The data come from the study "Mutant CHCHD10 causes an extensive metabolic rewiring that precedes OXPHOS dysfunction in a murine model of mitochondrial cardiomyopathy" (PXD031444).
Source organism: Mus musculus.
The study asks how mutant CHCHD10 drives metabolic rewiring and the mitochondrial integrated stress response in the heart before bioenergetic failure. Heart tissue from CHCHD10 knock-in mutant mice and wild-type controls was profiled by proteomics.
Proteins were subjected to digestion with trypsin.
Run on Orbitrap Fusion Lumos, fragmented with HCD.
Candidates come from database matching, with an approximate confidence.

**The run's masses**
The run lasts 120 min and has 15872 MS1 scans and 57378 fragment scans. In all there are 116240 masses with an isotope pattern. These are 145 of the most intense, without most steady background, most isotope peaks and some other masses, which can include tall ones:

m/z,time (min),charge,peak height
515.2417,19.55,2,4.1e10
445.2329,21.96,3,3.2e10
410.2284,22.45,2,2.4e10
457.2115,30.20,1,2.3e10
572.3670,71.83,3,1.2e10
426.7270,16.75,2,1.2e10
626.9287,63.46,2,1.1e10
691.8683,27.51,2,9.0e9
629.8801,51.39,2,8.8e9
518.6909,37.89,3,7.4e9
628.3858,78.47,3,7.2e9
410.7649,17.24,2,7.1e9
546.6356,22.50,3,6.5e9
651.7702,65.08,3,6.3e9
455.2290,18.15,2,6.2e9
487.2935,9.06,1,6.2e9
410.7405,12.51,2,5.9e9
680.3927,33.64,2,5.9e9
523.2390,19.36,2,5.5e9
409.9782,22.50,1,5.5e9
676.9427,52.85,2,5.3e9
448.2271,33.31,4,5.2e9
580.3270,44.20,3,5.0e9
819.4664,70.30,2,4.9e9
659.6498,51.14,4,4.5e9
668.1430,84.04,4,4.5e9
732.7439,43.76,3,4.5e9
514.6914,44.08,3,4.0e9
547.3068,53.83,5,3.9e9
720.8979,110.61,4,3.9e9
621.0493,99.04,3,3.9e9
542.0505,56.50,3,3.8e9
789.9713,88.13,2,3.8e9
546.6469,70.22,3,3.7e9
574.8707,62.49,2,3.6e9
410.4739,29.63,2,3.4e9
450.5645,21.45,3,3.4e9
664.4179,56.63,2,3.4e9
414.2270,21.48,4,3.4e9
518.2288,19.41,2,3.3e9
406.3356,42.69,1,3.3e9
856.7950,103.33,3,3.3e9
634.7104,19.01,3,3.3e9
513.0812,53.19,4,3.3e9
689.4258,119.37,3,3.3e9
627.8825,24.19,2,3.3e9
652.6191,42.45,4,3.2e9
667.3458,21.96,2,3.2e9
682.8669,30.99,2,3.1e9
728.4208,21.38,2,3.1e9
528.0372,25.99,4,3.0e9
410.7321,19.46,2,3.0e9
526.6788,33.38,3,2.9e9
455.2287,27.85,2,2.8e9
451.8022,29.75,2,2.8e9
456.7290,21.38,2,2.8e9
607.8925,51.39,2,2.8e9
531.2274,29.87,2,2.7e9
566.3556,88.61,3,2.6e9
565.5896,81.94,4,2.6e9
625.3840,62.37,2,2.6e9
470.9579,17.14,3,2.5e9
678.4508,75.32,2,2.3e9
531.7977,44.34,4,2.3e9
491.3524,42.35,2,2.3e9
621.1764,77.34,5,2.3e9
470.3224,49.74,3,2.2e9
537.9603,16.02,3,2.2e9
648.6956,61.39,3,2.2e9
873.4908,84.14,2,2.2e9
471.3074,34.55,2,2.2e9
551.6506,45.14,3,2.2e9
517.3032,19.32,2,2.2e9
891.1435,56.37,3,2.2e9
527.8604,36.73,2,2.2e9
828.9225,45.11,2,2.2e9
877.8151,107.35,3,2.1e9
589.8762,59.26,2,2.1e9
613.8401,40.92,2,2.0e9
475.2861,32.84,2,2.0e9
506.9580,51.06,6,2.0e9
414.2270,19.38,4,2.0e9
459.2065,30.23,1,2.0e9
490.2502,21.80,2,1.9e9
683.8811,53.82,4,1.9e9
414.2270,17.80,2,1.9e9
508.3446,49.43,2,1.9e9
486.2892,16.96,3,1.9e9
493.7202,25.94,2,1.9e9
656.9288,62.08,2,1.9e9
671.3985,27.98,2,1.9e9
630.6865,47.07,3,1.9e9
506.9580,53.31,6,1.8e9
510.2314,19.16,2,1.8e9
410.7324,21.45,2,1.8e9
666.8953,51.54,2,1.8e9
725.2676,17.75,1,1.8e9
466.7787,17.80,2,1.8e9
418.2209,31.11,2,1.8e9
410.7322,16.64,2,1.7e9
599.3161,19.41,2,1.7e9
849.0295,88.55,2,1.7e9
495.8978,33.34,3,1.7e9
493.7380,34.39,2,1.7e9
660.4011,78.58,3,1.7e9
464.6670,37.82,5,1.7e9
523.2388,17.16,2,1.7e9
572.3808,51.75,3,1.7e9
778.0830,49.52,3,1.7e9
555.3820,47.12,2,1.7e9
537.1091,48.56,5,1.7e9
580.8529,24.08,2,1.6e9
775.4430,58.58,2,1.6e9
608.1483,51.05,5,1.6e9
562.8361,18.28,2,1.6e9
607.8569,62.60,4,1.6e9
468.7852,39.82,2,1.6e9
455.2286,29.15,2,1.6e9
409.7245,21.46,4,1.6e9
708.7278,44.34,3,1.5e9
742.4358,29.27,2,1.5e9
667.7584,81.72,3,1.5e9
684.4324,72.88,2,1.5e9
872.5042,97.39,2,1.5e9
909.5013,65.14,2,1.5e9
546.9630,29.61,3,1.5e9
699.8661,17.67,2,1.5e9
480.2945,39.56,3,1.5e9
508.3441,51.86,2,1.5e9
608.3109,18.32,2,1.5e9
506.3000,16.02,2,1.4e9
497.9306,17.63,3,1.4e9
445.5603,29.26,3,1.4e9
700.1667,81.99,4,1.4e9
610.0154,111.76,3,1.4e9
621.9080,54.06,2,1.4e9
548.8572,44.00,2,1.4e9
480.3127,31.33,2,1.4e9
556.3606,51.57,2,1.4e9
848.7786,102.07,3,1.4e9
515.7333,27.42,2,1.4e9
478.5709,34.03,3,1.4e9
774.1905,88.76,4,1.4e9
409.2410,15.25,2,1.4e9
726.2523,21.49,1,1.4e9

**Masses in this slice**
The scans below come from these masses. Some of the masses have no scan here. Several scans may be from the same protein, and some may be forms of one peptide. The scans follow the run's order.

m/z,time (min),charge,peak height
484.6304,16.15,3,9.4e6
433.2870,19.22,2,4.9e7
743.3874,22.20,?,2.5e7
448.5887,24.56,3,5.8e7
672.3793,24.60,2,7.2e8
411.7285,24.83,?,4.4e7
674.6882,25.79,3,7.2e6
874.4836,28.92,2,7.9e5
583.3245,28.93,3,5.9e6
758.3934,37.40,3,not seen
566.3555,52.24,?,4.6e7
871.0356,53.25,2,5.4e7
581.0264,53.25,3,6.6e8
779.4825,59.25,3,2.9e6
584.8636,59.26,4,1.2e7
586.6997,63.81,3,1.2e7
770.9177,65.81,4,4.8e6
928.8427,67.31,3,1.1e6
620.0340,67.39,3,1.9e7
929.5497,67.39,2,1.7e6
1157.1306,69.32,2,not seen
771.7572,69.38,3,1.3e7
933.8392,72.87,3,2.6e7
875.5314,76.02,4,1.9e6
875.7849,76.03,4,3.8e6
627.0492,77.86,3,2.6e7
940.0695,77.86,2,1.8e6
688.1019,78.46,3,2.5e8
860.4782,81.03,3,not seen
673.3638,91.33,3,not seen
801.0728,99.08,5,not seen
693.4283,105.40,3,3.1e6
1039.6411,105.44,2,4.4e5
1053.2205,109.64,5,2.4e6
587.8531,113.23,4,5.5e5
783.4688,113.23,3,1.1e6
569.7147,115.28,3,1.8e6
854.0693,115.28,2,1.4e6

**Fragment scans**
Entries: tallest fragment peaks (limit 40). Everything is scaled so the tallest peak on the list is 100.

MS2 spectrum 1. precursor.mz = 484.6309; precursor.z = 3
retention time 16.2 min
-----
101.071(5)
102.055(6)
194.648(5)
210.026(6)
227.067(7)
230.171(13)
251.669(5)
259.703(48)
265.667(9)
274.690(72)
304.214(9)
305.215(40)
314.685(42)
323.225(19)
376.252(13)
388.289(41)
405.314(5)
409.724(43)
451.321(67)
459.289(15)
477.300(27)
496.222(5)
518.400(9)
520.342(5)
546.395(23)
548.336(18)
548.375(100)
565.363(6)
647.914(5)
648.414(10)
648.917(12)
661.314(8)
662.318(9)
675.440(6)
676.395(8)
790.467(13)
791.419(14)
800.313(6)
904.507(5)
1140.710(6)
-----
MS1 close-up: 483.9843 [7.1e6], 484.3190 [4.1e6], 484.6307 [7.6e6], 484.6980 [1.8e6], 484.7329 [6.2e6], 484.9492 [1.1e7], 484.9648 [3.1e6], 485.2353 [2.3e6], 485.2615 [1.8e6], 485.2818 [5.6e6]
Peak assignments: 451.321 y1 +K(tmtpro); 548.375 y2 +P; 274.690 y2++; 546.395 b2 +K(tmtpro)L; 675.440 b3 +E; 790.467 b4 +D; 904.507 b5 +N; 405.314 a1; 518.400 a2; 102.055 Imm-E; 305.215 intact tag
Potential peptides: {"K(tmtpro)LEDNPK(tmtpro)": "80%"}
Source protein: Elongation factor 1-alpha 2 (Eef1a2, P62631), if the peptide is right

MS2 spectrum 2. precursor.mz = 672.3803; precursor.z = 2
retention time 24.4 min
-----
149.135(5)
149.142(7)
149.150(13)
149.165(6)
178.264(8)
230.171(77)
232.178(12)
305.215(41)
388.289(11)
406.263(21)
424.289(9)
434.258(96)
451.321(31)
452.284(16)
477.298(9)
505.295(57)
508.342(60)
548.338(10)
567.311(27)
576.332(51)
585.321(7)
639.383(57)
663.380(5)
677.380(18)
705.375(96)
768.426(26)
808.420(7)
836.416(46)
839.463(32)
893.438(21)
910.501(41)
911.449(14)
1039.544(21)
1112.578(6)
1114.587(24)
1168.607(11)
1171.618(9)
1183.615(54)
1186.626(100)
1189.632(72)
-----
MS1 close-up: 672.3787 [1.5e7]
Peak assignments: 451.321 y1 +K(tmtpro); 508.342 y2 +G; 639.383 y3 +M; 768.426 y4 +E; 839.463 y5 +A; 910.501 y6 +A; 434.258 b1 +(tmtpro)-E; 505.295 b2 +A; 576.332 b3 +A; 705.375 b4 +E; 836.416 b5 +M; 893.438 b6 +G; 406.263 a1; 477.298 a2; 548.338 a3; 677.380 a4; 808.420 a5; 663.380 prec-H2O++; 305.215 intact tag
Potential peptides: {"(tmtpro)-EAAEMGK(tmtpro)": "99%"}
Source protein: Elongation factor 1-alpha 2 (Eef1a2, P62631) (or a close relative)

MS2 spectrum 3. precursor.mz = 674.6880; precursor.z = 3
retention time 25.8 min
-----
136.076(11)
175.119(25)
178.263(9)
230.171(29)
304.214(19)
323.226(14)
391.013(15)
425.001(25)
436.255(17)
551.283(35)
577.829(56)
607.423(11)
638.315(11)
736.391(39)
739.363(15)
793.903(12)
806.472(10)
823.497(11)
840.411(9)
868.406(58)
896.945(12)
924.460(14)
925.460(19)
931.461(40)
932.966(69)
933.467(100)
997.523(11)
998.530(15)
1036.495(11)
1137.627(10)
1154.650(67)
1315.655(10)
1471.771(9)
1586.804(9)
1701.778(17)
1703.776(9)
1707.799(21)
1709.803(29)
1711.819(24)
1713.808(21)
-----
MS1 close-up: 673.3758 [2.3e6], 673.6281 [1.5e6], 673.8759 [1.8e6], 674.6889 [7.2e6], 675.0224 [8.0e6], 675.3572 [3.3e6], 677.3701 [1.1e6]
Peak assignments: 175.119 y1 +R; 607.423 y2 +K(tmtpro); 304.214 y2++; 823.497 y4 +SE; 1154.650 y7 +PAY; 577.829 y7++; 1471.771 y10 +STE; 736.391 y10++; 1586.804 y11 +D; 793.903 y11++; 436.255 b1 +(tmtpro)-M; 551.283 b2 +D; 638.315 b3 +S; 739.363 b4 +T; 868.406 b5 +E; 1036.495 b7 +PA; 806.472 y4-NH3; 1137.627 y7-NH3; 840.411 a5; 136.076 Imm-Y
Potential peptides: {"(tmtpro)-MDSTEPAYSEK(tmtpro)R": "99%"}
Source protein: Elongation factor 1-alpha 2 (Eef1a2, P62631)

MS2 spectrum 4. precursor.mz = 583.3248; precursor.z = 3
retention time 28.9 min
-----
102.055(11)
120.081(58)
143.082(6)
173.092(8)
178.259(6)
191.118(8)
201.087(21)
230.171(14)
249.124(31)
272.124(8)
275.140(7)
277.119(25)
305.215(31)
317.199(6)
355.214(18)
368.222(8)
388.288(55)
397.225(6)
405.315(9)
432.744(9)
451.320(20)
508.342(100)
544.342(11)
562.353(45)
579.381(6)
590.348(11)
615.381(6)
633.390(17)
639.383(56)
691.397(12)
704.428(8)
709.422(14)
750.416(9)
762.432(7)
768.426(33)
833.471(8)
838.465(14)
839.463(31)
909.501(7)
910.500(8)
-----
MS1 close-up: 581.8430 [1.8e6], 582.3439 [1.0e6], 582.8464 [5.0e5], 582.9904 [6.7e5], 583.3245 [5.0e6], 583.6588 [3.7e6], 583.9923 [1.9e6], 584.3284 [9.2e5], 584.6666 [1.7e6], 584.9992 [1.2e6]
Against scan 2, the neutral mass is about 404.21 Da heavier. Shared peaks include scan 2's y1, y2, y3, y4, y5 and y6. Shifted by that mass: that scan's b1 to 838.465 (b4 here), b2 to 909.501 (b5 here).
Peak assignments: 451.320 y1 +K(tmtpro); 508.342 y2 +G; 639.383 y3 +M; 768.426 y4 +E; 839.463 y5 +A; 910.500 y6 +A; 277.119 b2 +FE; 709.422 b3 +K(tmtpro); 355.214 b3++; 838.465 b4 +E; 909.501 b5 +A; 750.416 y4-H2O; 249.124 a2; 143.082 internal AA; 173.092 internal EA-CO; 201.087 internal EA; 272.124 internal EAA; 544.342 internal EK(tmtpro)-H2O; 562.353 internal EK(tmtpro); 615.381 internal K(tmtpro)EA-H2O; 633.390 internal K(tmtpro)EA; 691.397 internal EK(tmtpro)E; 704.428 internal K(tmtpro)EAA; 762.432 internal EK(tmtpro)EA; 102.055 Imm-E; 120.081 Imm-F; 305.215 intact tag
Potential peptides: {"FEK(tmtpro)EAAEMGK(tmtpro)": "99%"}
Source protein: Elongation factor 1-alpha 2 (Eef1a2, P62631) (or a close relative)

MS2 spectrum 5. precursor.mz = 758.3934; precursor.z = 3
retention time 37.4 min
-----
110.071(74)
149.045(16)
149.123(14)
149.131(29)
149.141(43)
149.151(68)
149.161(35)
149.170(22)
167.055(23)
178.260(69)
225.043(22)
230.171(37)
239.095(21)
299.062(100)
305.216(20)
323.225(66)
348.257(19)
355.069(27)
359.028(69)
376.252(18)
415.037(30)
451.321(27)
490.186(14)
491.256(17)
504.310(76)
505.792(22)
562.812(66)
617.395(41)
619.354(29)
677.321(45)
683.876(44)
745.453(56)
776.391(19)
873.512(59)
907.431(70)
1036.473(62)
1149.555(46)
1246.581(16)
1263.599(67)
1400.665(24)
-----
Peak assignments: 491.256 y4; 677.321 y6 +GE; 776.391 y7 +V; 907.431 y8 +M; 1036.473 y9 +E; 1149.555 y10 +L; 1263.599 y11 +N; 1400.665 y12 +H; 376.252 b1 +(tmtpro)-A; 504.310 b2 +Q; 617.395 b3 +L; 745.453 b4 +Q; 873.512 b5 +Q; 505.792 b6++ +H; 562.812 b7++ +N; 619.354 b8++ +L; 683.876 b9++ +E; 1246.581 y11-NH3; 348.257 a1; 110.071 Imm-H; 305.216 intact tag
Potential peptides: {"(tmtpro)-AQLQQHNLEMVGESTRQ": "99%"}
Source protein: Upstream stimulatory factor 2 (Usf2, Q64705)

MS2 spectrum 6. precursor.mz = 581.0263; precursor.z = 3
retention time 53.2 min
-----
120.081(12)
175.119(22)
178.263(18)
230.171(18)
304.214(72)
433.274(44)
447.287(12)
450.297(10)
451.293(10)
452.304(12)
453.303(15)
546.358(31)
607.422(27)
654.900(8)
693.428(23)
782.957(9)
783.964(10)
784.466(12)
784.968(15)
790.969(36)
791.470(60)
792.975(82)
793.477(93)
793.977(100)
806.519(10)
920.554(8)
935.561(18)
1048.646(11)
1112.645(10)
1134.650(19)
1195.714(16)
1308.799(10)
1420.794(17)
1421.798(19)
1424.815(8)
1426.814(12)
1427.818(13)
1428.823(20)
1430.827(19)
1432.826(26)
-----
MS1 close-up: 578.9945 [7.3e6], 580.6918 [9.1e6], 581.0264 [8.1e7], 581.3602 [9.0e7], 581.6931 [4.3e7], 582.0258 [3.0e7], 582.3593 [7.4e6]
Peak assignments: 175.119 y1 +R; 607.422 y2 +K(tmtpro); 304.214 y2++; 935.561 y6; 1048.646 y7 +L; 1195.714 y8 +F; 1308.799 y9 +I; 654.900 y9++; 433.274 b1 +(tmtpro)-Q; 546.358 b2 +I; 693.428 b3 +F; 920.554 b6 +LGG; 1134.650 b8 +VD; 120.081 Imm-F
Potential peptides: {"(tmtpro)-QIFLGGVDK(tmtpro)R": "99%"}
Source protein: ADP/ATP translocase 2 (Slc25a5, P51881)

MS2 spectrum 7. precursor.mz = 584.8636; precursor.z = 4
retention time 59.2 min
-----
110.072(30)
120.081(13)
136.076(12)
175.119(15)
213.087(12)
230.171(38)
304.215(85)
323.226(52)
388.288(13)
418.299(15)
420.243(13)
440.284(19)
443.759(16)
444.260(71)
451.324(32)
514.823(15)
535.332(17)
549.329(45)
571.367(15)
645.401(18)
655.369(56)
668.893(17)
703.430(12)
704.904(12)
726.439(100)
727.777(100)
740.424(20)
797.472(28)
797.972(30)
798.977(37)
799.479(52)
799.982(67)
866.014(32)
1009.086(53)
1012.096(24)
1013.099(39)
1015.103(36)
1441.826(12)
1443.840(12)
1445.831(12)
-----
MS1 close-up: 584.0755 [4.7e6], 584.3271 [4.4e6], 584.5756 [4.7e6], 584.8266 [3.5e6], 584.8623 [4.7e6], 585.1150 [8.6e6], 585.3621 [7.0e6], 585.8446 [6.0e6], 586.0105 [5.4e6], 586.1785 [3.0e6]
Peak assignments: 175.119 y1 +R; 304.215 y2++ +K(tmtpro); 514.823 b3++ +(tmtpro)-YK(tmtpro)Q; 571.367 b4++ +I; 798.977 b9-H2O++; 799.479 b9-NH3++; 440.284 a1; 120.081 Imm-F; 136.076 Imm-Y; 799.982 b9-NH3++ iso1
Potential peptides: {"(tmtpro)-YK(tmtpro)QIFLGGVDK(tmtpro)R": "90%"}
Source protein: ADP/ATP translocase 2 (Slc25a5, P51881)

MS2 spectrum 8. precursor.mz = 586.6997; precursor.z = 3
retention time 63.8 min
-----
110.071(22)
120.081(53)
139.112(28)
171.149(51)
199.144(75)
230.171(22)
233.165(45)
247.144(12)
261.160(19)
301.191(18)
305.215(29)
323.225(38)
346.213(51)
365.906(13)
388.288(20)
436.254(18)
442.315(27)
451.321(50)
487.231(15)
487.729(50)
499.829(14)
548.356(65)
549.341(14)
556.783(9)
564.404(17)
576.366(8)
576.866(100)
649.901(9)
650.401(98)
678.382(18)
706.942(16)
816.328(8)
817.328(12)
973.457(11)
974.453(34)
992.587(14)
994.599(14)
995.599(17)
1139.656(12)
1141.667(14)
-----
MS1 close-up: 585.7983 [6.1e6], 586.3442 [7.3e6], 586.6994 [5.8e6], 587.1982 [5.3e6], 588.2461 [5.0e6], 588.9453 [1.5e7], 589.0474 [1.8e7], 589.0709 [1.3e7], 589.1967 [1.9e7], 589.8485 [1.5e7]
Peak assignments: 451.321 y1 +K(tmtpro); 442.315 y2++ +K(tmtpro); 499.829 y3++ +D; 548.356 y4++ +P; 576.866 y5++ +G; 650.401 y6++ +F; 706.942 y7++ +I; 199.144 b2 +VV; 346.213 b3 +F; 171.149 a2; 233.165 internal FI-CO; 247.144 internal VF; 261.160 internal FI; 120.081 Imm-F; 305.215 intact tag
Potential peptides: {"VVFIFGPDK(tmtpro)K(tmtpro)": "99%"}
Source protein: Peroxiredoxin-6 (Prdx6, O08709)

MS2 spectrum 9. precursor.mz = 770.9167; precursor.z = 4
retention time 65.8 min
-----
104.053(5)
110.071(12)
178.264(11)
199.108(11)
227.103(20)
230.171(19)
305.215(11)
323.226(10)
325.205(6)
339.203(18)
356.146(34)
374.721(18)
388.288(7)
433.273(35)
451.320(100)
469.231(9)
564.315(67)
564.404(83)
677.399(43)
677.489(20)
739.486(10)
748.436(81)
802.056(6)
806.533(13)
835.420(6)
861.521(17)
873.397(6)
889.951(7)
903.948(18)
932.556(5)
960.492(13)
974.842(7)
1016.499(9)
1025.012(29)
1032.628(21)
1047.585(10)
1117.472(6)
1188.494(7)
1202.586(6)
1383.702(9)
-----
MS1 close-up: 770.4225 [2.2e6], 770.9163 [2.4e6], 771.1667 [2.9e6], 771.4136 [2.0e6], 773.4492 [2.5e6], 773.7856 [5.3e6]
Peak assignments: 451.320 y1 +K(tmtpro); 564.404 y2 +L; 677.489 y3 +I; 806.533 y4 +E; 1032.628 y6 +PE; 433.273 b1 +(tmtpro)-Q; 564.315 b2 +M; 677.399 b3 +I; 748.436 b4 +A; 861.521 b5 +I; 932.556 b6 +A; 1047.585 b7 +D; 835.420 b12++; 903.948 b13++ +H; 960.492 b14++ +L; 1025.012 b15++ +E; 1202.586 b18++ +PEE; 802.056 b18+++; 1016.499 b15-NH3++; 199.108 internal EP-CO; 227.103 internal EP; 356.146 internal EPE; 469.231 internal LEPE; 104.053 Imm-M; 110.071 Imm-H; 305.215 intact tag
Potential peptides: {"(tmtpro)-QMIAIADENQNHHLEPEEILK(tmtpro)": "99%"}
Source protein: 45 kDa calcium-binding protein (Sdf4, Q61112)

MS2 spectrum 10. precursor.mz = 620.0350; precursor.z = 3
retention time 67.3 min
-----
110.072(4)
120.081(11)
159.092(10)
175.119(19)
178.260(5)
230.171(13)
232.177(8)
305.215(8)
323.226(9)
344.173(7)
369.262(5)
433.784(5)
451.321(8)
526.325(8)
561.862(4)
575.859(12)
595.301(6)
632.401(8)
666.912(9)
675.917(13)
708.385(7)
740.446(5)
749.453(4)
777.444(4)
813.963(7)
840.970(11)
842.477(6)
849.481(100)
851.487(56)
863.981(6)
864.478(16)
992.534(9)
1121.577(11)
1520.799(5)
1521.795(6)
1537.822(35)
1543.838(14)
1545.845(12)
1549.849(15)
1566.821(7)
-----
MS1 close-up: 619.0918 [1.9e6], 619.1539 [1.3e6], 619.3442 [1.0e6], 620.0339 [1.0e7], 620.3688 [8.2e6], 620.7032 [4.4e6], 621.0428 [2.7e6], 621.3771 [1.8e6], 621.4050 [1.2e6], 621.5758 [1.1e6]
Peak assignments: 175.119 y1 +R; 595.301 y4 +SFW; 708.385 y5 +L; 864.478 y7 +GV; 992.534 y8 +Q; 1121.577 y9 +E; 369.262 b1++ +(tmtpro)-K(tmtpro); 433.784 b2++ +E; 526.325 b4++ +QG; 575.859 b5++ +V; 632.401 b6++ +L; 675.917 b7++ +S; 749.453 b8++ +F; 344.173 y2-NH3; 666.912 b7-H2O++; 740.446 b8-H2O++; 120.081 Imm-F; 159.092 Imm-W; 305.215 intact tag
Potential peptides: {"(tmtpro)-K(tmtpro)EQGVLSFWR": "99%"}
Source protein: ADP/ATP translocase 2 (Slc25a5, P51881)

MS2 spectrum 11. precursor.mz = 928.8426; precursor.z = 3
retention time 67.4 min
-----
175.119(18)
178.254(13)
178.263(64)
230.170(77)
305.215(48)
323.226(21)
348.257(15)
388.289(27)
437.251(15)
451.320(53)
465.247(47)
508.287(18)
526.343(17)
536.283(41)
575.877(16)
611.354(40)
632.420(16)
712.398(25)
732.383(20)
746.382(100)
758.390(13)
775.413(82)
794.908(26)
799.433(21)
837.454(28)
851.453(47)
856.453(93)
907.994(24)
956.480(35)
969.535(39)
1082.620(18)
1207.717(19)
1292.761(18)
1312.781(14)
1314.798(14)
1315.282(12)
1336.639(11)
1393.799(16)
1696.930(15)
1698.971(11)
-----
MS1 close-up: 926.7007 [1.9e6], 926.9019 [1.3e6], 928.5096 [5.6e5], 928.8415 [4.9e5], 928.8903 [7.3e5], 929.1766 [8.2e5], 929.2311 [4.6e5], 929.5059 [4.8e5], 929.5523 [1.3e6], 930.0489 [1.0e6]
Peak assignments: -
Potential peptides: unknown

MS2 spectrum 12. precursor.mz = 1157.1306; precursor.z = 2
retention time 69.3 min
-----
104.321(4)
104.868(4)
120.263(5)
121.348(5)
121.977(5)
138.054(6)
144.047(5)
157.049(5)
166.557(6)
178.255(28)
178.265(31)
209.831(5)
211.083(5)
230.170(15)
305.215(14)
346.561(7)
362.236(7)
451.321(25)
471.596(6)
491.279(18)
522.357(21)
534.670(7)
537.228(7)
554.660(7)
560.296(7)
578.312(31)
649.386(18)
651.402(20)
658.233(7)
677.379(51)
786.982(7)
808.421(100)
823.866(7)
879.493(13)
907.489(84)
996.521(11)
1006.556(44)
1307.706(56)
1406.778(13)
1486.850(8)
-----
Peak assignments: 451.321 y1 +K(tmtpro); 522.357 y2 +A; 651.402 y3 +E; 996.521 y6 +SEE; 1307.706 y9 +PTL; 1406.778 y10 +V; 362.236 b1 +(tmtpro)-G; 491.279 b2 +E; 578.312 b3 +S; 677.379 b4 +V; 808.421 b5 +M; 907.489 b6 +V; 1006.556 b7 +V; 560.296 b3-H2O; 649.386 a4; 879.493 a6; 305.215 intact tag
Potential peptides: {"(tmtpro)-GESVMVVPTLSEEEAK(tmtpro)": "99%"}
Source protein: Peroxiredoxin-6 (Prdx6, O08709)

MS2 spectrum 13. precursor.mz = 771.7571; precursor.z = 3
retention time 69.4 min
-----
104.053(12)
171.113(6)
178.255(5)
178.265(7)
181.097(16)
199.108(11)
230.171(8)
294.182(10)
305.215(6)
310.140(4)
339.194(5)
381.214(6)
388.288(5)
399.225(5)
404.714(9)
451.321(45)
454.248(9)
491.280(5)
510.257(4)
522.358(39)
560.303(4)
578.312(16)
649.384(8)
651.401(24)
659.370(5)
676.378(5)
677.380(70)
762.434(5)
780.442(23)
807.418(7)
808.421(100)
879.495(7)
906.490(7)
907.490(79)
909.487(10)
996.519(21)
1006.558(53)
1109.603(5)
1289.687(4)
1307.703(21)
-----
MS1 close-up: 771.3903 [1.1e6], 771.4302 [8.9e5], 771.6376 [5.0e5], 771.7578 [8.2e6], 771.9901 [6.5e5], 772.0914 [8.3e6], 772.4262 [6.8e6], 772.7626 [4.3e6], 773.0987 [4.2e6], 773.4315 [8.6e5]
Same neutral mass as scan 12, in a different charge state and at about the same time. Shared peaks include scan 12's b5, b6, b7, y1, y2, y3, y6 and y9.
Peak assignments: 451.321 y1 +K(tmtpro); 522.358 y2 +A; 651.401 y3 +E; 780.442 y4 +E; 909.487 y5 +E; 996.519 y6 +S; 1109.603 y7 +L; 1307.703 y9 +PT; 491.280 b2 +(tmtpro)-GE; 578.312 b3 +S; 677.380 b4 +V; 808.421 b5 +M; 907.490 b6 +V; 1006.558 b7 +V; 762.434 y4-H2O; 1289.687 y9-H2O; 560.303 b3-H2O; 659.370 b4-H2O; 649.384 a4; 879.495 a6; 171.113 internal PT-CO; 181.097 internal PT-H2O; 199.108 internal PT; 399.225 internal PTLS; 104.053 Imm-M; 305.215 intact tag
Potential peptides: {"(tmtpro)-GESVMVVPTLSEEEAK(tmtpro)": "99%"}
Source protein: Peroxiredoxin-6 (Prdx6, O08709)

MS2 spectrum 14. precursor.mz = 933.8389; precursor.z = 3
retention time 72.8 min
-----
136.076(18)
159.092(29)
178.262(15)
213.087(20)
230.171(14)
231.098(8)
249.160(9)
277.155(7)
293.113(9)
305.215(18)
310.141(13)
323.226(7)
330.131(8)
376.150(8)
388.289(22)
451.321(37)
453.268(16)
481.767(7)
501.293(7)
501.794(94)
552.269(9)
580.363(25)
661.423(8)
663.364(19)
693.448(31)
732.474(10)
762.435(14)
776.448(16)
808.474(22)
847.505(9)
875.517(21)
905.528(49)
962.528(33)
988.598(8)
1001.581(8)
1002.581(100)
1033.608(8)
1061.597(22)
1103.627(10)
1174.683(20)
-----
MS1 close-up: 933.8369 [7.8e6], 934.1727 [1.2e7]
Peak assignments: -
Potential peptides: not identified

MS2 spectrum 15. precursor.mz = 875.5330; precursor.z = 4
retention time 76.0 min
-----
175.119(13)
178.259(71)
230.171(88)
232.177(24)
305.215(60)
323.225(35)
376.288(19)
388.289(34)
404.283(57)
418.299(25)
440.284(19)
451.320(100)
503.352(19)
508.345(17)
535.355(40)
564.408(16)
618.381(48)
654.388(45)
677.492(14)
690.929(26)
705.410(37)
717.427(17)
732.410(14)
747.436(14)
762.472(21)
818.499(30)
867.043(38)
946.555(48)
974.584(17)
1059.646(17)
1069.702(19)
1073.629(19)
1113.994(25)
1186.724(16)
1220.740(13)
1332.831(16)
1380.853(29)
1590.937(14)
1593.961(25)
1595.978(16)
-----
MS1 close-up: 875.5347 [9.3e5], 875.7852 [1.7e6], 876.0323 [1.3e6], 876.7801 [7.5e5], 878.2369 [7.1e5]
Peak assignments: 451.320 y1 +K(tmtpro); 1069.702 y3 +WK(tmtpro); 535.355 y3++; 1380.853 y6 +PVD; 690.929 y6++; 1220.740 y14++; 404.283 b1 +(tmtpro)-V; 503.352 b2 +V; 618.381 b3 +D; 705.410 b4 +S; 818.499 b5 +L; 946.555 b6 +Q; 1059.646 b7 +L; 376.288 a1; 305.215 intact tag
Potential peptides: {"(tmtpro)-VVDSLQLTGTK(tmtpro)PVATPVDWK(tmtpro)K(tmtpro)": "99%"}
Source protein: Peroxiredoxin-6 (Prdx6, O08709)

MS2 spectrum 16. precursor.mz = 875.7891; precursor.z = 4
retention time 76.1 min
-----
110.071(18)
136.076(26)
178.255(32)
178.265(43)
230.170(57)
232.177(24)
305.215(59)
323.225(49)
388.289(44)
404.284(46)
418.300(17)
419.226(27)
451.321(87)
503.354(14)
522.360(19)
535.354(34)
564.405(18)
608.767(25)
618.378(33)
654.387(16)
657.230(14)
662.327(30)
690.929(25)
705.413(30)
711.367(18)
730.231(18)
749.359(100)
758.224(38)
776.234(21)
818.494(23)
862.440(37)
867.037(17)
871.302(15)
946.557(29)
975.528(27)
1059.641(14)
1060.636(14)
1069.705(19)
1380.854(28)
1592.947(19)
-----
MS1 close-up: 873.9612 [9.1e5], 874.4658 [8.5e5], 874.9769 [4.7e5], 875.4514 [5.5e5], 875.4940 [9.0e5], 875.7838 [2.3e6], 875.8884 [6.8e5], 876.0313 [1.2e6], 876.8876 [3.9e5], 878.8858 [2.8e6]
Peak assignments: 451.321 y1 +K(tmtpro); 1069.705 y3 +WK(tmtpro); 535.354 y3++; 1380.854 y6 +PVD; 690.929 y6++; 404.284 b1 +(tmtpro)-V; 503.354 b2 +V; 618.378 b3 +D; 705.413 b4 +S; 818.494 b5 +L; 946.557 b6 +Q; 1059.641 b7 +L; 867.037 b11-H2O++; 305.215 intact tag; 1060.636 b7 iso1
Potential peptides: {"(tmtpro)-VVDSLQLTGTK(tmtpro)PVATPVDWK(tmtpro)K(tmtpro) picked at isotope +1": "99%"}
Source protein: Peroxiredoxin-6 (Prdx6, O08709)

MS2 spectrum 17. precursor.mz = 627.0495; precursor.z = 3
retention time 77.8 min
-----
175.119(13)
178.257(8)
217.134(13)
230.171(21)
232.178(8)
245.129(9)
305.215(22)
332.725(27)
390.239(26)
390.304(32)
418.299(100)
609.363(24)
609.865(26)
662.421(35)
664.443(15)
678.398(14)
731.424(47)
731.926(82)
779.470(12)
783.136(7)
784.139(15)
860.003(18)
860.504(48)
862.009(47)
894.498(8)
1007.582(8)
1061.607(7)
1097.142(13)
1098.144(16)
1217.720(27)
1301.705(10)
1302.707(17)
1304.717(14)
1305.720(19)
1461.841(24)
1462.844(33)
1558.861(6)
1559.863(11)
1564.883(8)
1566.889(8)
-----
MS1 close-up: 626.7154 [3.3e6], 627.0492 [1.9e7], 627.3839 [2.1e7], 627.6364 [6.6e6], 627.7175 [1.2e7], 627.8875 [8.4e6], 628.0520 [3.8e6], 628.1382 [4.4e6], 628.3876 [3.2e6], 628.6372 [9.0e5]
Peak assignments: 175.119 y1 +R; 664.443 y3 +K(tmtpro)G; 332.725 y3++; 779.470 y4 +D; 390.239 y4++; 894.498 y5 +D; 1007.582 y6 +I; 1217.720 y8 +PI; 609.363 y8++; 1461.841 y10 +PF; 731.424 y10++; 418.299 b1 +(tmtpro)-L; 662.421 b3 +PF; 390.304 a1; 217.134 internal PF-CO; 245.129 internal PF; 305.215 intact tag; 609.865 y8++ iso1; 731.926 y10++ iso1; 1462.844 y10 iso1
Potential peptides: {"(tmtpro)-LPFPIIDDK(tmtpro)GR": "99%"}
Source protein: Peroxiredoxin-6 (Prdx6, O08709)

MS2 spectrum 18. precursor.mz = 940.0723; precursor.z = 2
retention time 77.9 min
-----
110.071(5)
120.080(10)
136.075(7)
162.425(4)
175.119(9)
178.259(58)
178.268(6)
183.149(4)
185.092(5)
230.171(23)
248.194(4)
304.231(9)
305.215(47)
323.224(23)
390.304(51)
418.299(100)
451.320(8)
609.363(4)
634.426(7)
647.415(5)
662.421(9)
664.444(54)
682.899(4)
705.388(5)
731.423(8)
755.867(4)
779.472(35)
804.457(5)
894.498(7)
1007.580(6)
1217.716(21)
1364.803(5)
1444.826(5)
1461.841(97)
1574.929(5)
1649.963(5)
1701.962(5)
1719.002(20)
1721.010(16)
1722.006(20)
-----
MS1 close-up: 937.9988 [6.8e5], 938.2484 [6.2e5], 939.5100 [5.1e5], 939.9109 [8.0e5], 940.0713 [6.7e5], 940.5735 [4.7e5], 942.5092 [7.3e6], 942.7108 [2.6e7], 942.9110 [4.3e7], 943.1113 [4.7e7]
Same neutral mass as scan 17, in a different charge state and at about the same time. Shared peaks include that scan's y3, y4, y5, y6, y8, y8++, y10 and y10++.
Peak assignments: 175.119 y1 +R; 664.444 y3 +K(tmtpro)G; 779.472 y4 +D; 894.498 y5 +D; 1007.580 y6 +I; 1217.716 y8 +PI; 609.363 y8++; 682.899 y9++ +F; 1461.841 y10 +P; 731.423 y10++; 418.299 b1 +(tmtpro)-L; 662.421 b3 +PF; 647.415 y3-NH3; 1444.826 y10-NH3; 390.304 a1; 634.426 a3; 120.080 Imm-F; 305.215 intact tag
Potential peptides: {"(tmtpro)-LPFPIIDDK(tmtpro)GR": "99%"}
Source protein: Peroxiredoxin-6 (Prdx6, O08709)

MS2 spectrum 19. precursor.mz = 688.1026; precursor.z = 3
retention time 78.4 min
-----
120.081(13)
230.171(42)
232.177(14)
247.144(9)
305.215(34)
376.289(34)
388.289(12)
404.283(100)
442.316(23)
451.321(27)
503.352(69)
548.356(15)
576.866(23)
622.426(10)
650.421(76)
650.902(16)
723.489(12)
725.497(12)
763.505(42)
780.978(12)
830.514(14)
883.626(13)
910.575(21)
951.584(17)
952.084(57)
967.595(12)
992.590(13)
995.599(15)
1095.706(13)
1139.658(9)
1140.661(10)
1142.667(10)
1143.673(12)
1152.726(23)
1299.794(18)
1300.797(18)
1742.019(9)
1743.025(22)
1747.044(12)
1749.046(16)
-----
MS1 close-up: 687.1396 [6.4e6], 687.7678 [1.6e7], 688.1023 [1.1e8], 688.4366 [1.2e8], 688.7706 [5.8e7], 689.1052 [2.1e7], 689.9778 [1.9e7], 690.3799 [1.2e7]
Relative to scan 8, this peptide measures about 304.21 Da heavier. Shared peaks include that scan's y1, y2++, y4++ and y5++. Moved by the same mass: that scan's b2 to 503.352, b3 to 650.421.
Peak assignments: 451.321 y1 +K(tmtpro); 883.626 y2 +K(tmtpro); 442.316 y2++; 1095.706 y4 +PD; 548.356 y4++; 1152.726 y5 +G; 576.866 y5++; 1299.794 y6 +F; 404.283 b1 +(tmtpro)-V; 503.352 b2 +V; 650.421 b3 +F; 763.505 b4 +I; 910.575 b5 +F; 967.595 b6 +G; 376.289 a1; 622.426 a3; 247.144 internal VF; 120.081 Imm-F; 305.215 intact tag; 1300.797 y6 iso1
Potential peptides: {"(tmtpro)-VVFIFGPDK(tmtpro)K(tmtpro)": "99%"}
Source protein: Peroxiredoxin-6 (Prdx6, O08709)

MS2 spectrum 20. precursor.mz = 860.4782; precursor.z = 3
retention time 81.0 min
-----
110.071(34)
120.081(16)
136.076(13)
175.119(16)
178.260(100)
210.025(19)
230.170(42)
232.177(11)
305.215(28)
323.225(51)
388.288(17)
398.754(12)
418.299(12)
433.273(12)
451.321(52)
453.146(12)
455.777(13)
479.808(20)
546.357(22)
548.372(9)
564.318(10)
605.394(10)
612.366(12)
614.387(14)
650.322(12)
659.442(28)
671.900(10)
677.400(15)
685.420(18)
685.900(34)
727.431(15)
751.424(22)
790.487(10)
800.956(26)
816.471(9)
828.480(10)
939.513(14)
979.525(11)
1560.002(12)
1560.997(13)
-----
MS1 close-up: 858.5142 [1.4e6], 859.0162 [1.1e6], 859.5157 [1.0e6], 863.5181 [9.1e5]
Peak assignments: 451.321 y1 +K(tmtpro); 614.387 y2 +Y; 685.420 y3 +A; 816.471 y4 +M; 979.525 y5 +Y; 612.366 b6++; 685.900 b7++ +F; 751.424 b8++ +M; 800.956 b9++ +V; 120.081 Imm-F; 136.076 Imm-Y; 305.215 intact tag
Potential peptides: {"(tmtpro)-EK(tmtpro)GVNSFMVYMAYK(tmtpro)": "99%"}
Source protein: Dihydropyrimidinase-related protein 3 (Dpysl3, Q62188)

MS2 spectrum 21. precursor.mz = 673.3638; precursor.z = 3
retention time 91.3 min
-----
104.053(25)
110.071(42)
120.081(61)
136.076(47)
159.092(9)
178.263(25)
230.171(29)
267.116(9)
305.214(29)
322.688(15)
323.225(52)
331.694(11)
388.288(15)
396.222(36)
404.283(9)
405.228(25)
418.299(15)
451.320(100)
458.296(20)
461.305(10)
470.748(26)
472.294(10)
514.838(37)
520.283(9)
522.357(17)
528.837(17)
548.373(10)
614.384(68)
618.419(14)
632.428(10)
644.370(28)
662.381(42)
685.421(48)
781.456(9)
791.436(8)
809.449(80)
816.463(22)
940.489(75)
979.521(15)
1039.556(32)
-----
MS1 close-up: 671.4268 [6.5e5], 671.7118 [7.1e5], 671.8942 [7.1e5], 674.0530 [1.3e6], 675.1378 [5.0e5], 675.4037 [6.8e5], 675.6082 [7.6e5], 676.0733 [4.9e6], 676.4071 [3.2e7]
Compared with scan 20, the neutral mass is about 561.34 Da lighter. The peaks in common include scan 20's y1, y2, y3, y4 and y5.
Peak assignments: 451.320 y1 +K(tmtpro); 614.384 y2 +Y; 685.421 y3 +A; 816.463 y4 +M; 979.521 y5 +Y; 461.305 b2 +(tmtpro)-GV; 662.381 b4 +NS; 809.449 b5 +F; 940.489 b6 +M; 1039.556 b7 +V; 644.370 b4-H2O; 791.436 b5-H2O; 781.456 a5; 104.053 Imm-M; 120.081 Imm-F; 136.076 Imm-Y; 305.214 intact tag
Potential peptides: {"(tmtpro)-GVNSFMVYMAYK(tmtpro)": "98%"}
Source protein: Dihydropyrimidinase-related protein 3 (Dpysl3, Q62188)

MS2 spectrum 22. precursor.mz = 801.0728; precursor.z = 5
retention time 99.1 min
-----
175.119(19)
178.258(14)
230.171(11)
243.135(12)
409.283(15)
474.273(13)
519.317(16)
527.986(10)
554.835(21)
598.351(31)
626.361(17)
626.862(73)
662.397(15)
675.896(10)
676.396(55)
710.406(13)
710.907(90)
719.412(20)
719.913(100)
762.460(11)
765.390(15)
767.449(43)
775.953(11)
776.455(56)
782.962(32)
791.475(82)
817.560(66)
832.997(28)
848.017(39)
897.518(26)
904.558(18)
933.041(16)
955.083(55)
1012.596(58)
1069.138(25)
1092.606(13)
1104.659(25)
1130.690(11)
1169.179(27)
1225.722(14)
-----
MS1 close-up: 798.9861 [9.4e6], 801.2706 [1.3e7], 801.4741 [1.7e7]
Peak assignments: 175.119 y1 +R; 817.560 y4 +K(tmtpro)PL; 409.283 y4++; 1130.690 y7 +PTD; 791.475 y11++; 527.986 y11+++; 848.017 y12++ +L; 904.558 y13++ +I; 955.083 y14++ +T; 1012.596 y15++ +D; 1069.138 y16++ +L; 1104.659 y17++ +A; 1169.179 y18++ +E; 1225.722 y19++ +L; 519.317 b4++; 554.835 b5++ +A; 598.351 b6++ +S; 626.862 b7++ +G; 676.396 b8++ +V; 719.913 b9++ +S; 776.455 b10++ +L; 832.997 b11++ +L; 897.518 b12++ +E; 933.041 b13++ +A; 782.962 y11-NH3++; 710.907 b9-H2O++; 767.449 b10-H2O++; 243.135 internal LE
Potential peptides: {"(tmtpro)-K(tmtpro)EGNASGVSLLEALDTILPPTRPTDK(tmtpro)PLR": "99%"}
Source protein: Elongation factor 1-alpha 2 (Eef1a2, P62631)

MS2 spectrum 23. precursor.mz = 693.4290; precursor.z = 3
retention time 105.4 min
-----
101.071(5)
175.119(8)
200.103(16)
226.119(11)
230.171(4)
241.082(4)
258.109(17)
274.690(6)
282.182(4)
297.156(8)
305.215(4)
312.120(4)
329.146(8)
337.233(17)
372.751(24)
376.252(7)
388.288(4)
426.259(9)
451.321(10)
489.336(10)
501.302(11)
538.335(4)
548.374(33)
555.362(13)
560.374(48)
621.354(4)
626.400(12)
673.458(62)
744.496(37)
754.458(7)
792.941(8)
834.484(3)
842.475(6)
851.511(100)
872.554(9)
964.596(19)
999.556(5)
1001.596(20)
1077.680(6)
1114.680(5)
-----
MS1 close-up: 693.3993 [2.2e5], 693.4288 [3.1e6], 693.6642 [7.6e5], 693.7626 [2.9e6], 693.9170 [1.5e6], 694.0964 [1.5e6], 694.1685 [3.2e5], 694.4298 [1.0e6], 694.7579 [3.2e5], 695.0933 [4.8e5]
Peak assignments: 175.119 y1 +R; 555.362 y5; 626.400 y6 +A; 754.458 y7 +Q; 851.511 y8 +P; 426.259 y8++; 964.596 y9 +L; 1077.680 y10 +I; 376.252 b1 +(tmtpro)-A; 489.336 b2 +L; 560.374 b3 +A; 673.458 b4 +L; 744.496 b5 +A; 872.554 b6 +Q; 1001.596 b7 +E; 1114.680 b8 +I; 538.335 y5-NH3; 834.484 y8-NH3; 200.103 internal AQ; 226.119 internal PQ; 258.109 internal QE; 282.182 internal API; 297.156 internal PQA; 329.146 internal AQE; 101.071 Imm-Q; 305.215 intact tag
Potential peptides: {"(tmtpro)-ALALAQEILPQAPIAVR": "99%"}
Source protein: Enoyl-CoA hydratase domain-containing protein 2, mitochondrial (Echdc2, Q3TLP5)

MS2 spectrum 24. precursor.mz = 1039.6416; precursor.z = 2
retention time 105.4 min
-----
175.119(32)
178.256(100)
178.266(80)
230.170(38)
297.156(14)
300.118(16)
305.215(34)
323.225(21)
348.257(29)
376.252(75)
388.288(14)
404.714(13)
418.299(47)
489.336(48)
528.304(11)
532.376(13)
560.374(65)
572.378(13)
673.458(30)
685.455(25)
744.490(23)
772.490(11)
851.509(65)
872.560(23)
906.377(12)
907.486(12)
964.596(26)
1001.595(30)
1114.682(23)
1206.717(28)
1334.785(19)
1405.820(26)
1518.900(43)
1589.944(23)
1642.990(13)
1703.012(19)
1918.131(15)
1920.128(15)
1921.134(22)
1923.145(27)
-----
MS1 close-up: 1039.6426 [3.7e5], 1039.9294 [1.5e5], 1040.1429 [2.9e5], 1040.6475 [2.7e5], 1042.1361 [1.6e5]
Same neutral mass as scan 23, in a different charge state and at about the same time. Recurring here: scan 23's b4, b5, b6, b7, b8, y1, y8 and y9.
Peak assignments: 175.119 y1 +R; 851.509 y8; 964.596 y9 +L; 1206.717 y11 +EI; 1334.785 y12 +Q; 1405.820 y13 +A; 1518.900 y14 +L; 1589.944 y15 +A; 1703.012 y16 +L; 376.252 b1 +(tmtpro)-A; 489.336 b2 +L; 560.374 b3 +A; 673.458 b4 +L; 744.490 b5 +A; 872.560 b6 +Q; 1001.595 b7 +E; 1114.682 b8 +I; 348.257 a1; 532.376 a3; 297.156 internal PQA; 305.215 intact tag
Potential peptides: {"(tmtpro)-ALALAQEILPQAPIAVR": "99%"}
Source protein: Enoyl-CoA hydratase domain-containing protein 2, mitochondrial (Echdc2, Q3TLP5)

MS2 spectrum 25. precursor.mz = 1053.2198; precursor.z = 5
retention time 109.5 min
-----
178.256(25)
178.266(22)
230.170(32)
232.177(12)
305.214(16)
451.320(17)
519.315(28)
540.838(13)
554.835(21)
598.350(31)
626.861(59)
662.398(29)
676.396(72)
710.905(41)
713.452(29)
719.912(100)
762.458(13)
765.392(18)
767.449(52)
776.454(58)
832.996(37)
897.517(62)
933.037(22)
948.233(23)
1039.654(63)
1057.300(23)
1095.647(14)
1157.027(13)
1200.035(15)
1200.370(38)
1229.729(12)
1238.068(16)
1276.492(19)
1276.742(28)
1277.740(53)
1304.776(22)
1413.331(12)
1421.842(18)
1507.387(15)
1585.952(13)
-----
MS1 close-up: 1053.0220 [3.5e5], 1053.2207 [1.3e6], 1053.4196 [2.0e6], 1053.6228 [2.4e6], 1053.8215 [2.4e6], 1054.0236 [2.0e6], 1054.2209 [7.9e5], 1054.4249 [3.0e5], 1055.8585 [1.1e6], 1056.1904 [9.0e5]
Relative to scan 22, this peptide measures about 1260.74 Da heavier. Shared peaks include scan 22's b6++, b7++, b8++, b9++, b10++, b11++, b12++ and b13++. Moved by the same mass, divided by the ion's charge: that scan's y4++ to 1039.654 (y12++ here), y11++ to 1421.842 (y19++ here), y11+++ to 948.233 (y19+++ here).
Peak assignments: 451.320 y1 +K(tmtpro); 713.452 y3 +VY; 1039.654 y12++; 1421.842 y19++; 948.233 y19+++; 1057.300 y22+++ +TIL; 1095.647 y23+++ +D; 1157.027 y25+++ +AL; 1200.035 y26+++ +E; 519.315 b4++; 554.835 b5++ +A; 598.350 b6++ +S; 626.861 b7++ +G; 676.396 b8++ +V; 719.912 b9++ +S; 776.454 b10++ +L; 832.996 b11++ +L; 897.517 b12++ +E; 933.037 b13++ +A; 1413.331 y19-NH3++; 710.905 b9-H2O++; 767.449 b10-H2O++; 305.214 intact tag; 1200.370 y26+++ iso1
Potential peptides: {"(tmtpro)-K(tmtpro)EGNASGVSLLEALDTILPPTRPTDK(tmtpro)PLRLPLQDVYK(tmtpro)": "90%"}
Source protein: Elongation factor 1-alpha 2 (Eef1a2, P62631)

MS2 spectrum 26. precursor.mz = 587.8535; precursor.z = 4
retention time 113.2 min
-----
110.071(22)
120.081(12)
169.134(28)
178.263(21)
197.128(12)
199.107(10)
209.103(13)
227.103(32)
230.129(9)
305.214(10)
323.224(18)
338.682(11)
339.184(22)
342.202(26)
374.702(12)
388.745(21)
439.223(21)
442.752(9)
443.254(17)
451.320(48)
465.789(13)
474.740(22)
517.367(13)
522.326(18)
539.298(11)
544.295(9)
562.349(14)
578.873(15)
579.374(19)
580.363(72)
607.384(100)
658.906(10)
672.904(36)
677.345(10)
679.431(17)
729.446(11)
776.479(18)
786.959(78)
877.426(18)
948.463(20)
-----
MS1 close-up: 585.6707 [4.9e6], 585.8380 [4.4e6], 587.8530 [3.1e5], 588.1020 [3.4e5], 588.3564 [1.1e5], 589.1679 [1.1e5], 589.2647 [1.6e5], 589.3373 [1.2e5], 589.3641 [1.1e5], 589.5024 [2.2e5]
Peak assignments: 451.320 y1 +K(tmtpro); 580.363 y2 +E; 679.431 y3 +V; 776.479 y4 +P; 388.745 y4++; 465.789 b6++; 522.326 b7++ +L; 578.873 b8++ +L; 607.384 b9++ +G; 672.904 b10++ +M; 729.446 b11++ +L; 786.959 b12++ +D; 562.349 y2-H2O; 169.134 internal PV-CO; 197.128 internal PV; 305.214 intact tag; 579.374 b8++ iso1
Potential peptides: {"(tmtpro)-GRDLAILLGMLDPVEK(tmtpro)": "99%"}
Source protein: Peroxiredoxin-6 (Prdx6, O08709)

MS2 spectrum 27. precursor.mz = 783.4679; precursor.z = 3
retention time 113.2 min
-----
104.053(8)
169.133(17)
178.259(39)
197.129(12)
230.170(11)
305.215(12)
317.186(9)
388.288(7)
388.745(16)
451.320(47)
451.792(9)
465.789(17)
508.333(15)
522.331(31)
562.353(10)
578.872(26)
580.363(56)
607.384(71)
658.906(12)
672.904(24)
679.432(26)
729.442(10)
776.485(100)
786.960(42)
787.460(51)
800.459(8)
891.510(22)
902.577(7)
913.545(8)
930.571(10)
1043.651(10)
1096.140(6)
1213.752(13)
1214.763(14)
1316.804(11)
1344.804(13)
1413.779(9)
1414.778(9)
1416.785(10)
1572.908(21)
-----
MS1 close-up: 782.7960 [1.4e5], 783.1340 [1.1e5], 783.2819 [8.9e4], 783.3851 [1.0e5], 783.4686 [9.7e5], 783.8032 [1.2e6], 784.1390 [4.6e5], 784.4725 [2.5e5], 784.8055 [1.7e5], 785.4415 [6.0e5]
Same neutral mass as scan 26, at another charge and at about the same time. Recurring here: that scan's b10++, b11++, b12++, y1, y2, y3, y4 and y4++.
Peak assignments: 451.320 y1 +K(tmtpro); 580.363 y2 +E; 679.432 y3 +V; 776.485 y4 +P; 388.745 y4++; 891.510 y5 +D; 317.186 b3++ +(tmtpro)-GRD; 930.571 b6 +LAI; 465.789 b6++; 1043.651 b7 +L; 522.331 b7++; 578.872 b8++ +L; 1213.752 b9 +G; 607.384 b9++; 1344.804 b10 +M; 672.904 b10++; 729.442 b11++ +L; 1572.908 b12 +D; 786.960 b12++; 562.353 y2-H2O; 800.459 b5-NH3; 913.545 b6-NH3; 902.577 a6; 1316.804 a10; 169.133 internal PV-CO; 197.129 internal PV; 104.053 Imm-M; 305.215 intact tag; 787.460 b12++ iso1; 1214.763 b9 iso1
Potential peptides: {"(tmtpro)-GRDLAILLGMLDPVEK(tmtpro)": "99%"}
Source protein: Peroxiredoxin-6 (Prdx6, O08709)

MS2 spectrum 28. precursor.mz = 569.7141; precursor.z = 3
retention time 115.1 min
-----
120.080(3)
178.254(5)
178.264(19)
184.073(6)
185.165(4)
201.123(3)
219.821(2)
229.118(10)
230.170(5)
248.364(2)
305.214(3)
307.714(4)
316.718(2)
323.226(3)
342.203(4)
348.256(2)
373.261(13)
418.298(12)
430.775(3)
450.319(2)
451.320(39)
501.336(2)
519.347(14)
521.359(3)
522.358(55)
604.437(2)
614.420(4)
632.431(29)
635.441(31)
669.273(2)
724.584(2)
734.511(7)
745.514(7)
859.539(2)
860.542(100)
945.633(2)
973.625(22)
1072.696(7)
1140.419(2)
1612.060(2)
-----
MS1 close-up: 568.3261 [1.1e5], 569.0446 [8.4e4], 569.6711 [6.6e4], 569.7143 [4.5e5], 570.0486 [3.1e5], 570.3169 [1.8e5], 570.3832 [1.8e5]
Peak assignments: 451.320 y1 +K(tmtpro); 522.358 y2 +A; 635.441 y3 +I; 734.511 y4 +V; 418.298 b1 +(tmtpro)-I; 519.347 b2 +T; 632.431 b3 +L; 745.514 b4 +L; 860.542 b5 +D; 973.625 b6 +I; 1072.696 b7 +V; 501.336 b2-H2O; 614.420 b3-H2O; 604.437 a3; 945.633 a6; 201.123 internal LD-CO; 229.118 internal LD; 342.203 internal LLD; 305.214 intact tag
Potential peptides: {"(tmtpro)-ITLLDIVIAK(tmtpro)": "99%"}
Source protein: Ataxin-10 (Atxn10, P28658)

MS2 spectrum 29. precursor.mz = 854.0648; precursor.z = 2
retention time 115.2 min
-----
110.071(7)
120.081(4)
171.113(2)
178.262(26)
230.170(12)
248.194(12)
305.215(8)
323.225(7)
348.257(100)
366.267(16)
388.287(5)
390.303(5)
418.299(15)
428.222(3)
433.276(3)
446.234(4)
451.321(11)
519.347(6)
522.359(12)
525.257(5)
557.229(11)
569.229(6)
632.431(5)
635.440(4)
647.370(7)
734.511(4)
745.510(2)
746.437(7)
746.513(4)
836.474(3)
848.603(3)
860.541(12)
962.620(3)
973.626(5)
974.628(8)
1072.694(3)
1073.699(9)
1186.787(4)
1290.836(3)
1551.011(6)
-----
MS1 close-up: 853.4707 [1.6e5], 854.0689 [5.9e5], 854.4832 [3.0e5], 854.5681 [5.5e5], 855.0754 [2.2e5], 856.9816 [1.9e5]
Same neutral mass as scan 28, at another charge and at about the same time. The peaks in common include that scan's b4, b5, b6, b7, y1, y2, y3 and y4.
Peak assignments: 451.321 y1 +K(tmtpro); 522.359 y2 +A; 635.440 y3 +I; 734.511 y4 +V; 962.620 y6 +DI; 418.299 b1 +(tmtpro)-I; 519.347 b2 +T; 632.431 b3 +L; 745.510 b4 +L; 860.541 b5 +D; 973.626 b6 +I; 1072.694 b7 +V; 390.303 a1; 305.215 intact tag
Potential peptides: {"(tmtpro)-ITLLDIVIAK(tmtpro)": "90%"}
Source protein: Ataxin-10 (Atxn10, P28658)

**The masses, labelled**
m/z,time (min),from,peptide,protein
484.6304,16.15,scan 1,K(tmtpro)LEDNPK(tmtpro) (uncertain),"Eef1a2, if the peptide is right"
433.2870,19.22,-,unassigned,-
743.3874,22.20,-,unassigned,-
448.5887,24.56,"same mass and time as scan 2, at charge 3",(tmtpro)-EAAEMGK(tmtpro),Eef1a2 (or a close relative)
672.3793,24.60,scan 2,(tmtpro)-EAAEMGK(tmtpro),Eef1a2 (or a close relative)
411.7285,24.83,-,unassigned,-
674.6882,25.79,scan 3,(tmtpro)-MDSTEPAYSEK(tmtpro)R,Eef1a2
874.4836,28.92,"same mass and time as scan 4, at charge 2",FEK(tmtpro)EAAEMGK(tmtpro),Eef1a2 (or a close relative)
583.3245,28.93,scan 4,FEK(tmtpro)EAAEMGK(tmtpro),Eef1a2 (or a close relative)
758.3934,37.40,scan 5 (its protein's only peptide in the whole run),(tmtpro)-AQLQQHNLEMVGESTRQ,Usf2 (rests on one peptide)
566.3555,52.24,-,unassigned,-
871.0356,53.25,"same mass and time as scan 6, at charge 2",(tmtpro)-QIFLGGVDK(tmtpro)R,Slc25a5
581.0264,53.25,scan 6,(tmtpro)-QIFLGGVDK(tmtpro)R,Slc25a5
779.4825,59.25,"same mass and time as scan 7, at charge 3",(tmtpro)-YK(tmtpro)QIFLGGVDK(tmtpro)R,Slc25a5
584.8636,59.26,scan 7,(tmtpro)-YK(tmtpro)QIFLGGVDK(tmtpro)R,Slc25a5
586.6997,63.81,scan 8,VVFIFGPDK(tmtpro)K(tmtpro),Prdx6
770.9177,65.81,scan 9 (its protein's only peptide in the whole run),(tmtpro)-QMIAIADENQNHHLEPEEILK(tmtpro),Sdf4 (rests on one peptide)
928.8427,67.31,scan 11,unassigned,-
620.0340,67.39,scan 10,(tmtpro)-K(tmtpro)EQGVLSFWR,Slc25a5
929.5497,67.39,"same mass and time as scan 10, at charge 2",(tmtpro)-K(tmtpro)EQGVLSFWR,Slc25a5
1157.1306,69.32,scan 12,(tmtpro)-GESVMVVPTLSEEEAK(tmtpro),Prdx6
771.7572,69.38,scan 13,(tmtpro)-GESVMVVPTLSEEEAK(tmtpro),Prdx6
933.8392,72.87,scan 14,unassigned,-
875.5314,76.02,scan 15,(tmtpro)-VVDSLQLTGTK(tmtpro)PVATPVDWK(tmtpro)K(tmtpro),Prdx6
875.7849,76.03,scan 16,(tmtpro)-VVDSLQLTGTK(tmtpro)PVATPVDWK(tmtpro)K(tmtpro) picked at isotope +1,Prdx6
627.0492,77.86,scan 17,(tmtpro)-LPFPIIDDK(tmtpro)GR,Prdx6
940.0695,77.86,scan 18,(tmtpro)-LPFPIIDDK(tmtpro)GR,Prdx6
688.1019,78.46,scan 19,(tmtpro)-VVFIFGPDK(tmtpro)K(tmtpro),Prdx6
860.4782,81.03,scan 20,(tmtpro)-EK(tmtpro)GVNSFMVYMAYK(tmtpro),Dpysl3
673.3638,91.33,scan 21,(tmtpro)-GVNSFMVYMAYK(tmtpro),Dpysl3
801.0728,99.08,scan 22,(tmtpro)-K(tmtpro)EGNASGVSLLEALDTILPPTRPTDK(tmtpro)PLR,Eef1a2
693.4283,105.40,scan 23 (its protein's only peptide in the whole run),(tmtpro)-ALALAQEILPQAPIAVR,Echdc2 (rests on one peptide)
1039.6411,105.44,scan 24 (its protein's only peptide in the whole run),(tmtpro)-ALALAQEILPQAPIAVR,Echdc2 (rests on one peptide)
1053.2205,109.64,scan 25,(tmtpro)-K(tmtpro)EGNASGVSLLEALDTILPPTRPTDK(tmtpro)PLRLPLQDVYK(tmtpro),Eef1a2
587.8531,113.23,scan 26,(tmtpro)-GRDLAILLGMLDPVEK(tmtpro),Prdx6
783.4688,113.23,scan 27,(tmtpro)-GRDLAILLGMLDPVEK(tmtpro),Prdx6
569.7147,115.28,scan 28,(tmtpro)-ITLLDIVIAK(tmtpro),Atxn10
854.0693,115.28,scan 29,(tmtpro)-ITLLDIVIAK(tmtpro),Atxn10

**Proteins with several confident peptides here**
- Scans 2, 3, 4, 22 and 25: 5 peptides of Elongation factor 1-alpha 2 (Eef1a2, P62631). These scans cover residues 42-51, 155-166 and 219-255 of its 463 residues. 2 of the peptides could also come from a close relative. Scan 1 may belong here too.
- Scans 6, 7 and 10: 3 peptides of ADP/ATP translocase 2 (Slc25a5, P51881). These scans cover residues 63-72 and 95-106 of its 298 residues.
- Scans 8, 12, 13, 15, 16, 17, 18, 19, 26 and 27: 5 peptides of Peroxiredoxin-6 (Prdx6, O08709). These scans cover residues 98-122, 133-142 and 163-199 of its 224 residues.
- Scans 20 and 21: 2 peptides of Dihydropyrimidinase-related protein 3 (Dpysl3, Q62188). These scans cover residues 158-171 of its 570 residues.